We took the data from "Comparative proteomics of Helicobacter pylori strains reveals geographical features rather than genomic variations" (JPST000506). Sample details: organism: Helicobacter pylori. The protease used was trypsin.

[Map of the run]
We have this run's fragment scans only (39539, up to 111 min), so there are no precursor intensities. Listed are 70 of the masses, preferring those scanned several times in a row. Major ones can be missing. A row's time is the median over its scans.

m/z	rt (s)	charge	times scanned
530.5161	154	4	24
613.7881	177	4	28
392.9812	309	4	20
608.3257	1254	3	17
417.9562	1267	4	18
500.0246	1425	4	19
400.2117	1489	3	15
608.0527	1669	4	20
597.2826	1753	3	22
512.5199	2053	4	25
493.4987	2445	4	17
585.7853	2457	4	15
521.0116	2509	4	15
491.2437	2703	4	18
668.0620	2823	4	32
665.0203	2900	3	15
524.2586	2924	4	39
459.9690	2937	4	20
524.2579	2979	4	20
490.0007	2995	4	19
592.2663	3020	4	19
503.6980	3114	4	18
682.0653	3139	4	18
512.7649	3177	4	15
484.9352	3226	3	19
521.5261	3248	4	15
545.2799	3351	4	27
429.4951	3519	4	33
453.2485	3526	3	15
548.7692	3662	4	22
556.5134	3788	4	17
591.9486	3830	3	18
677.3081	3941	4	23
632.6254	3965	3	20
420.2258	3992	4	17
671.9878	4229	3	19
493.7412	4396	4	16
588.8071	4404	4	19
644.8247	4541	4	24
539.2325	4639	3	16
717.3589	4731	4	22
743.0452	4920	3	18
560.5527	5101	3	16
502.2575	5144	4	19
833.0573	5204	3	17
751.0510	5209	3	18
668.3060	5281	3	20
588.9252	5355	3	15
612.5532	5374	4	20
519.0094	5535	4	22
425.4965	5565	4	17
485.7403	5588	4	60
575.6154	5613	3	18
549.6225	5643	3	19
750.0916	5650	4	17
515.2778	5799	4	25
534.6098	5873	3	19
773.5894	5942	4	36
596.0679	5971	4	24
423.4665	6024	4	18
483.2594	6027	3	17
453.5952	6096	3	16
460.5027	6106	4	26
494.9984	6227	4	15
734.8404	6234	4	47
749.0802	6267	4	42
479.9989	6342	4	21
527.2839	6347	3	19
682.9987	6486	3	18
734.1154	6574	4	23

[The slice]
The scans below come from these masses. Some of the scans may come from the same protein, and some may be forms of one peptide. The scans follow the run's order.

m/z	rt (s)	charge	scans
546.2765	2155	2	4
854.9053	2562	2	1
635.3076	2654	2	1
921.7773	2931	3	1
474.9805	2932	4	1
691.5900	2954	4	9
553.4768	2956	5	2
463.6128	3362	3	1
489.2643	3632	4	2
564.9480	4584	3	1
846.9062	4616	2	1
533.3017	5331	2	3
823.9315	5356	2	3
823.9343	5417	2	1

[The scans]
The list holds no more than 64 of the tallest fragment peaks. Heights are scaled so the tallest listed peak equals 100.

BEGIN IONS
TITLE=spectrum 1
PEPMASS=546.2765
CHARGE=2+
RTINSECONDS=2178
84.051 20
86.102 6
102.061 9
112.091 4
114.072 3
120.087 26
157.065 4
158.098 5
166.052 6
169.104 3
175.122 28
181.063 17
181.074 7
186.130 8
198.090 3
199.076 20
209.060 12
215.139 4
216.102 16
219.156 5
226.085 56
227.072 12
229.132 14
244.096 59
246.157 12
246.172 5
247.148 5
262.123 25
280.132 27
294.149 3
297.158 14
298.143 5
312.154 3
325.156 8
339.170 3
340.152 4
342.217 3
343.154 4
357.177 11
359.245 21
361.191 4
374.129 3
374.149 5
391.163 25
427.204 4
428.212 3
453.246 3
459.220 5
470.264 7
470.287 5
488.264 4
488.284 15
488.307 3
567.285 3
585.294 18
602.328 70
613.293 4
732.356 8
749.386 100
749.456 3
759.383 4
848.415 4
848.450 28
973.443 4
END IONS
Proposed peptides:
- ENVFNEIAR (near certain, 99%)
Source protein: Polyribonucleotide nucleotidyltransferase (pnp, O25812)
Explained peaks: 158.10 (y1-NH3+) | 175.12 (y1+) | 216.10 (a2+) | 226.09 (b2-H2O+) | 227.07 (b2-NH3+) | 229.13 (y2-NH3+) | 244.10 (b2+) | 246.16 (y2+) | 247.15 (internal VF) | 262.12 (internal FN) | 325.16 (b3-H2O+) | 339.17 (internal NEI-H2O) | 342.22 (y3-NH3+) | 343.15 (b3+) | 357.18 (internal NEI) | 359.25 (y3+) | 361.19 (internal NVF) | 391.16 (internal FNE) | 428.21 (internal NEIA) | 470.26 (y4-H2O+) | 488.28 (y4+) | 585.29 (y5-NH3+) | 602.33 (y5+) | 732.36 (y6-NH3+) | 749.39 (y6+) | 848.45 (y7+)

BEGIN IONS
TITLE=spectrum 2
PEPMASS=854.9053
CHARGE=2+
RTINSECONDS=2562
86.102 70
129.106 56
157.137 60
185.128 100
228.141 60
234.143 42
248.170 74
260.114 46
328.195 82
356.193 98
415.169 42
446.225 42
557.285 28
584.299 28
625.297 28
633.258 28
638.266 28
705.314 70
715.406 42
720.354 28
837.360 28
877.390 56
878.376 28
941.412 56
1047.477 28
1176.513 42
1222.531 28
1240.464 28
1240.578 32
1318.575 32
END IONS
Proposed peptides:
- IAGNLEGITAMQM[+15.9949]DTK (toss-up, 60%)
- IAGNLEGITAM[+15.9949]QMDTK (long shot, 30%)
Localization is not certain.
Source protein: Polyribonucleotide nucleotidyltransferase (pnp, O25812)
Explained peaks for the leading candidate: 129.11 (y1-H2O+) | 157.14 (a2+) | 185.13 (b2+) | 248.17 (y2+) | 328.20 (a4+) | 356.19 (b4+) | 446.23 (y4-CH4SO+) | 638.27 (y5+) | 941.41 (y8+) | 1222.53 (y11-H2O+) | 1240.58 (y11+)

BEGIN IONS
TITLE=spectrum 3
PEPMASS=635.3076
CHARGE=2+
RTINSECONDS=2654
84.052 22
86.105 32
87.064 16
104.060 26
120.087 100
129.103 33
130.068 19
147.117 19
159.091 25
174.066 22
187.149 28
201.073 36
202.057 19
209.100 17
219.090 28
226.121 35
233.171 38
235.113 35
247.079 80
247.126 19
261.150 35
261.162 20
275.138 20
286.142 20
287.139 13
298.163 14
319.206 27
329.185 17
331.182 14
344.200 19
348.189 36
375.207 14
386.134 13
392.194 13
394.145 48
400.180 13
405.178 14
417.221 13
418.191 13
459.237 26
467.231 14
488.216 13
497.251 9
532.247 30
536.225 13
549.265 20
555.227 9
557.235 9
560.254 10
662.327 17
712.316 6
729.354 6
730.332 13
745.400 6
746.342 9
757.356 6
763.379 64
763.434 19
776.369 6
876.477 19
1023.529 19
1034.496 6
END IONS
Proposed peptides:
- MDFITINSSNK (near certain, 99%)
Source protein: Polyribonucleotide nucleotidyltransferase (pnp, O25812)
Explained peaks: 129.10 (y1-H2O+) | 147.12 (y1+) | 247.08 (b2+) | 261.15 (y2+) | 275.14 (y5++) | 329.19 (internal TIN) | 348.19 (y3+) | 394.15 (b3+) | 417.22 (y4-H2O+) | 418.19 (y4-NH3+) | 532.25 (y5-NH3+) | 549.27 (y5+) | 662.33 (y6+) | 745.40 (y7-H2O+) | 746.34 (y7-NH3+) | 763.38 (y7+) | 876.48 (y8+) | 1023.53 (y9+)

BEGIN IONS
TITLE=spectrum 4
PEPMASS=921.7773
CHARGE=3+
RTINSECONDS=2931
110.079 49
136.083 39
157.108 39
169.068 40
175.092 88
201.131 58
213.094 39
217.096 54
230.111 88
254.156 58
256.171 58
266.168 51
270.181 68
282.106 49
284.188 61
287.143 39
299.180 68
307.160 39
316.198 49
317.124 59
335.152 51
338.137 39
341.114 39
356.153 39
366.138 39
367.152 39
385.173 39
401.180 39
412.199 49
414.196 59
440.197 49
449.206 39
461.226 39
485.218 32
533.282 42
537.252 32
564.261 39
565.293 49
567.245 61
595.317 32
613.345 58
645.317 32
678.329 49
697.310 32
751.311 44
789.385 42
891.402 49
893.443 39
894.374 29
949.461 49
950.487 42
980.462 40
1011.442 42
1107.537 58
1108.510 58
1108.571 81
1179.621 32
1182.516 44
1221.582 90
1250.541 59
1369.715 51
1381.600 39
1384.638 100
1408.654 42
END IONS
Proposed peptides:
- GQTQSLVVGVLGTDNDAQTHESLEHK (toss-up, 60%)
- anything else (toss-up, 40%)
Source protein: Polyribonucleotide nucleotidyltransferase (pnp, O25812), if the peptide is right
Explained peaks: 169.07 (b2-NH3+) | 287.14 (b3+) | 307.16 (y5++) | 485.22 (b5-NH3+) | 595.32 (y5-H2O+) | 613.35 (y5+) | 980.46 (y8+) | 1108.51 (y9+) | 1179.62 (y10+) | 1408.65 (y12+)

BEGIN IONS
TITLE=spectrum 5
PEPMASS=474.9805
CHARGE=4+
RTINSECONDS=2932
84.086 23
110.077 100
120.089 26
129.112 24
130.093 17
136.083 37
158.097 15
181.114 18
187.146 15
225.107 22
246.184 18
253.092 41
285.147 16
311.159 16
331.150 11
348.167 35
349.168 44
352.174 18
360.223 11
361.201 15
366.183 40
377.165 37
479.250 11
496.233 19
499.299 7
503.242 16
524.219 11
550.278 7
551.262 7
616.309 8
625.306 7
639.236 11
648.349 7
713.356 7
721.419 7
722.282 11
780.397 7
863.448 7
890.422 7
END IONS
Proposed peptides: none found

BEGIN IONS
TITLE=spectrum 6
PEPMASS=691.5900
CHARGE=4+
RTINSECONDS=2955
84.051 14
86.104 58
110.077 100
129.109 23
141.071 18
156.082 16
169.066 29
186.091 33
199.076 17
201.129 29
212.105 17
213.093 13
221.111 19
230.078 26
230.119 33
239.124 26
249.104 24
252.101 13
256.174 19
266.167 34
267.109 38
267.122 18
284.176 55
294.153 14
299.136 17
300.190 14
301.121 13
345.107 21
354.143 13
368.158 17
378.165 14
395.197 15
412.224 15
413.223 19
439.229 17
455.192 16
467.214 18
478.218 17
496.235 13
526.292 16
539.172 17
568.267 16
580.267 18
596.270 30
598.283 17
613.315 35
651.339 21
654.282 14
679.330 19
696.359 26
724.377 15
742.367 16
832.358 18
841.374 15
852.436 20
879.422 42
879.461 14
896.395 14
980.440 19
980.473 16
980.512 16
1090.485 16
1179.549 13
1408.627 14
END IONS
Proposed peptides:
- GQTQSLVVGVLGTDNDAQTHESLEHK (very likely, 90%)
Source protein: Polyribonucleotide nucleotidyltransferase (pnp, O25812)
Explained peaks: 169.07 (b2-NH3+) | 186.09 (b2+) | 284.18 (y2+) | 300.19 (internal SLV) | 345.11 (internal DND) | 354.14 (internal HES) | 368.16 (internal THE) | 395.20 (y3-H2O+) | 413.22 (y3+) | 455.19 (internal THES) | 467.21 (internal HESL) | 526.29 (y4+) | 598.28 (b6-NH3+) | 613.32 (y5+) | 696.36 (b7-H2O+) | 724.38 (y6-H2O+) | 742.37 (y6+) | 832.36 (y15-H2O++) | 841.37 (y15++) | 852.44 (b9-H2O+) | 879.42 (y7+) | 980.47 (y8+) | 1090.49 (y9-H2O+) | 1179.55 (y10+) | 1408.63 (y12+)

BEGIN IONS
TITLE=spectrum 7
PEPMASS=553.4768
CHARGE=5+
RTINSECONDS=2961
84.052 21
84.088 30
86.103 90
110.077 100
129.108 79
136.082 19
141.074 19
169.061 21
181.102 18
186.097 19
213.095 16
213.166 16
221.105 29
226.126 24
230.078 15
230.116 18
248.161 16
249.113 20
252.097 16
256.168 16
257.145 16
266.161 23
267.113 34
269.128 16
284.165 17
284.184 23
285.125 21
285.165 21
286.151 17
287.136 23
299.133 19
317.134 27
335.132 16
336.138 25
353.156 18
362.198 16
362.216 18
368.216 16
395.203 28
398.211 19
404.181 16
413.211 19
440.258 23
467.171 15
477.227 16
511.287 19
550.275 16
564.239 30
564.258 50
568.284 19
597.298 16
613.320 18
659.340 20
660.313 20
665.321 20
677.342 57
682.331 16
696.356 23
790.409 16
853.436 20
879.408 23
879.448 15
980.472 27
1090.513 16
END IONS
Proposed peptides:
- GQTQSLVVGVLGTDNDAQTHESLEHK (toss-up, 60%)
- anything else (toss-up, 40%)
Source protein: Polyribonucleotide nucleotidyltransferase (pnp, O25812), if the peptide is right
Explained peaks: 169.06 (b2-NH3+) | 266.16 (y2-H2O+) | 269.13 (b3-H2O+) | 284.17 (y2+) | 287.14 (b3+) | 395.20 (y3-H2O+) | 413.21 (y3+) | 597.30 (b6-H2O+) | 613.32 (y5+) | 696.36 (b7-H2O+) | 853.44 (b9-NH3+) | 879.45 (y7+) | 980.47 (y8+) | 1090.51 (y9-H2O+)

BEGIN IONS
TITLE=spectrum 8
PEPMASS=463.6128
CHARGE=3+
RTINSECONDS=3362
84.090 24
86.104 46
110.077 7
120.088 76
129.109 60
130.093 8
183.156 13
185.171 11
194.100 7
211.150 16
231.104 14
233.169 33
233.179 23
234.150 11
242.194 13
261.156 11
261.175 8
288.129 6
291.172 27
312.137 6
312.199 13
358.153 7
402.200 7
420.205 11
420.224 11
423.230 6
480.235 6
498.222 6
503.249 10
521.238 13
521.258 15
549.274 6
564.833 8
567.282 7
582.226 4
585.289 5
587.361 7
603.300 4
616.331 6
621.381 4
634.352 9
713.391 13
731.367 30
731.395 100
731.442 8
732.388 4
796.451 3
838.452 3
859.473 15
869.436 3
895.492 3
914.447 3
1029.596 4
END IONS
Proposed peptides:
- FLVGLKPLTEGSK (near certain, 99%)
Source protein: Uncharacterized protein (HG562_00700, A0AAE7PL78)
Explained peaks: 233.17 (a2+) | 234.15 (y2+) | 261.16 (b2+) | 291.17 (y3+) | 402.20 (y4-H2O+) | 420.21 (y4+) | 503.25 (y5-H2O+) | 521.26 (y5+) | 564.83 (y11++) | 585.29 (internal PLTEGS) | 616.33 (y6-H2O+) | 621.38 (y12++) | 634.35 (y6+) | 713.39 (y7-H2O+) | 731.40 (y7+) | 732.39 (y7+ M+1) | 859.47 (y8+) | 1029.60 (y10+)

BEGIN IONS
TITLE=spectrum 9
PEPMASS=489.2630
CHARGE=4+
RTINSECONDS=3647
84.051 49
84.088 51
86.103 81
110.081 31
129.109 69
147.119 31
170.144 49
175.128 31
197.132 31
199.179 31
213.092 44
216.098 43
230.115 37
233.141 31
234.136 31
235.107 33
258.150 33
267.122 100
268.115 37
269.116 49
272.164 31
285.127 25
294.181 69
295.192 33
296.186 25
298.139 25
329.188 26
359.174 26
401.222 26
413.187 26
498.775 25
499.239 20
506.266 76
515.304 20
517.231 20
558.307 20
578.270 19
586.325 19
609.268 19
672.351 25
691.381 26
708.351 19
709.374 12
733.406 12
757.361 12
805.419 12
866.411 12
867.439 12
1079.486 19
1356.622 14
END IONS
Proposed peptides: not identified

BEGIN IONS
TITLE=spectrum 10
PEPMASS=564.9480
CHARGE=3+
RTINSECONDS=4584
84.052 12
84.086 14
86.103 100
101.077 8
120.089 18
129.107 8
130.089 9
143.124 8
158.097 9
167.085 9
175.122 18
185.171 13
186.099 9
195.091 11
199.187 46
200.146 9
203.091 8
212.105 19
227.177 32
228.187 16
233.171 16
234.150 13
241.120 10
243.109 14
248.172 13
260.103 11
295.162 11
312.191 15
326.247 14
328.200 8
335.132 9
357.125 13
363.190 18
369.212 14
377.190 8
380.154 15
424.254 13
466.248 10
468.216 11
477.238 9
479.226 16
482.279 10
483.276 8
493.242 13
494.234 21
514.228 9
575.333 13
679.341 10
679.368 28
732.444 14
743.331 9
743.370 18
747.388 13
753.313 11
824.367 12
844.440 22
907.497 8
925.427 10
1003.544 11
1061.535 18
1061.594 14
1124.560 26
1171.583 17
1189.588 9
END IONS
Proposed peptides:
- IAGNLEGITAMQMDTK (very likely, 90%)
Source protein: Polyribonucleotide nucleotidyltransferase (pnp, O25812)
Explained peaks: 130.09 (y1-NH3+) | 248.17 (y2+) | 363.19 (y3+) | 494.23 (y4+) | 753.31 (y6+) | 824.37 (y7+) | 925.43 (y8+)
Likely also present: ILVIQGPNLNM[+15.9949]LGHR/3 at m/z 564.32, with 175.12 (y1+) | 227.18 (b2+) | 326.25 (b3+) | 482.28 (y4+) | 743.37 (y6+) | 1124.56 (y10+)

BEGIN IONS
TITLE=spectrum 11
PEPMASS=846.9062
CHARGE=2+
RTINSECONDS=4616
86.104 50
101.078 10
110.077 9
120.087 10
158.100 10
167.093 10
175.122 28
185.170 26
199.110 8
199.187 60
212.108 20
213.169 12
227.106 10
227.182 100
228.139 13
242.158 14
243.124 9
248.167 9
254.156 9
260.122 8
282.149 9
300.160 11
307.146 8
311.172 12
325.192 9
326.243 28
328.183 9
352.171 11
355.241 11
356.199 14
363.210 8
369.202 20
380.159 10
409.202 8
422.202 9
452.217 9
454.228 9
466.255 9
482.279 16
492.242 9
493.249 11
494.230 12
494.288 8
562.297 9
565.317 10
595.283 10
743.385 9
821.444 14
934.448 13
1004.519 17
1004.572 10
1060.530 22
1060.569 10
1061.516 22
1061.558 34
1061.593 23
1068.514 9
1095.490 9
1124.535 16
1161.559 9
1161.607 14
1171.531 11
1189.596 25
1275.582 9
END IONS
Proposed peptides:
- IAGNLEGITAMQMDTK (very likely, 90%)
Source protein: Polyribonucleotide nucleotidyltransferase (pnp, O25812)
Explained peaks: 242.16 (b3+) | 248.17 (y2+) | 356.20 (b4+) | 454.23 (y8-H2O++) | 494.23 (y4+) | 1095.49 (y10+)

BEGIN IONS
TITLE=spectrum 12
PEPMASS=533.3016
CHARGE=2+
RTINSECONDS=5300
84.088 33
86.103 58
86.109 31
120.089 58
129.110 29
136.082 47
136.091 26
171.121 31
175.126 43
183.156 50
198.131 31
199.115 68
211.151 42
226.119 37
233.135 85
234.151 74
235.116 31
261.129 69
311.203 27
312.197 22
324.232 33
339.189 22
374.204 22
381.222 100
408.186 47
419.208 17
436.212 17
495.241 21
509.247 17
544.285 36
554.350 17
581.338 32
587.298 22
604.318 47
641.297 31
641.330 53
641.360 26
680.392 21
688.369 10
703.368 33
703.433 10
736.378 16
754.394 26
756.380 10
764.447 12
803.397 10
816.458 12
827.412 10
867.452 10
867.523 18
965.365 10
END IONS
Proposed peptides:
- TPILPYFSK (near certain, 99%)
Source protein: Uncharacterized protein (HG562_00700, A0AAE7PL78)
Explained peaks: 171.12 (a2+) | 199.12 (b2+) | 234.15 (y2+) | 312.20 (b3+) | 324.23 (internal PIL) | 381.22 (y3+) | 495.24 (internal PYFS) | 544.29 (y4+) | 641.33 (y5+) | 754.39 (y6+) | 867.52 (y7+)

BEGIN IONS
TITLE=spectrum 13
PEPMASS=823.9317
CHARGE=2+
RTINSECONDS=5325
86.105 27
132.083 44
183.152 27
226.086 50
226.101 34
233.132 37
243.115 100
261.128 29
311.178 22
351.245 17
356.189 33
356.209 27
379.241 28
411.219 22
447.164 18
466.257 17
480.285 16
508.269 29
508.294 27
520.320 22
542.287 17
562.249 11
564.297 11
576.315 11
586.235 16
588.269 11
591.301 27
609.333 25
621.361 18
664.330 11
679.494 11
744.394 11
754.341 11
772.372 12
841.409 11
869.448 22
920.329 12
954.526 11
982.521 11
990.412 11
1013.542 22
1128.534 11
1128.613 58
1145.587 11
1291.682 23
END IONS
Proposed peptides:
- NQIYPPLAETPYIK (very likely, 90%)
Source protein: Carbon starvation protein A (HK440_06470, A0AAE7ARA8)
Explained peaks: 226.09 (b2-NH3+) | 243.12 (b2+) | 356.19 (b3+) | 411.22 (y7++) | 508.27 (internal PPLAE) | 520.32 (y4+) | 621.36 (y5+) | 1013.54 (y9-H2O+) | 1128.61 (y10+) | 1291.68 (y11+)

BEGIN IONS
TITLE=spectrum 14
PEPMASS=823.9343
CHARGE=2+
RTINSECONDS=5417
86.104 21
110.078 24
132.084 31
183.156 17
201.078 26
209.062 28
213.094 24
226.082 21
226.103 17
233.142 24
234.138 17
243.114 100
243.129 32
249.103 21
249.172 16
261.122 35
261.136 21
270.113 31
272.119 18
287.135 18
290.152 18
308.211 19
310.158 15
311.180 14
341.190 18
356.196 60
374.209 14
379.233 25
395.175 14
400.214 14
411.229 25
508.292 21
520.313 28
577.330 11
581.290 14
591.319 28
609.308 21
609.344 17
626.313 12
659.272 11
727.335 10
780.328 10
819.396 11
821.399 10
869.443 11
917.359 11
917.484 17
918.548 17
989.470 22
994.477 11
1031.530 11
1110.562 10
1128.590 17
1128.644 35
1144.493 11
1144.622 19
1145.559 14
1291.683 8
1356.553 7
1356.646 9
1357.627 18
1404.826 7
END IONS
Same precursor as scan 13, but 2 min later. Recurring here: that scan's b2+, b3+, y4+, y7++ and y11+.
Proposed peptides:
- NQIYPPLAETPYIK (very likely, 90%)
Source protein: Carbon starvation protein A (HK440_06470, A0AAE7ARA8)
Explained peaks: 226.08 (b2-NH3+) | 243.11 (b2+) | 356.20 (b3+) | 374.21 (internal IYP) | 379.23 (internal PPLA) | 411.23 (y7++) | 520.31 (y4+) | 917.48 (y8-NH3+) | 1110.56 (b10-NH3+) | 1128.64 (y10+) | 1291.68 (y11+) | 1404.83 (y12+)

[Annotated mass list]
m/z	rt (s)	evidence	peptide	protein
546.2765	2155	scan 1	ENVFNEIAR	pnp
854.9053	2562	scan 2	IAGNLEGITAMQM[+15.9949]DTK (site uncertain)	pnp
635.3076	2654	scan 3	MDFITINSSNK	pnp
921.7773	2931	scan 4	GQTQSLVVGVLGTDNDAQTHESLEHK (uncertain)	pnp, if the peptide is right
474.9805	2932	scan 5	unassigned	-
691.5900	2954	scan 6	GQTQSLVVGVLGTDNDAQTHESLEHK	pnp
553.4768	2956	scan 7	GQTQSLVVGVLGTDNDAQTHESLEHK (uncertain)	pnp, if the peptide is right
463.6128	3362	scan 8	FLVGLKPLTEGSK	Uncharacterized protein (A0AAE7PL78)
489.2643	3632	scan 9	unassigned	-
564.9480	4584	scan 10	IAGNLEGITAMQMDTK	pnp
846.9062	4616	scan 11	IAGNLEGITAMQMDTK	pnp
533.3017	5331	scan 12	TPILPYFSK	Uncharacterized protein (A0AAE7PL78)
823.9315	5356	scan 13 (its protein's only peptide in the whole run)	NQIYPPLAETPYIK	Carbon starvation protein A (A0AAE7ARA8) (rests on one peptide)
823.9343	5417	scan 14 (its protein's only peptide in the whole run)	NQIYPPLAETPYIK	Carbon starvation protein A (A0AAE7ARA8) (rests on one peptide)

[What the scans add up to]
- Scans 1, 2, 3, 6, 10 and 11: 4 peptides of Polyribonucleotide nucleotidyltransferase (pnp, O25812). These scans cover residues 1-11, 270-278, 345-370 and 493-508 of its 688 residues. Scans 4 and 7 may belong here too.
- Scans 8 and 12: 2 peptides of Uncharacterized protein (HG562_00700, A0AAE7PL78). These scans cover residues 67-88 of its 193 residues.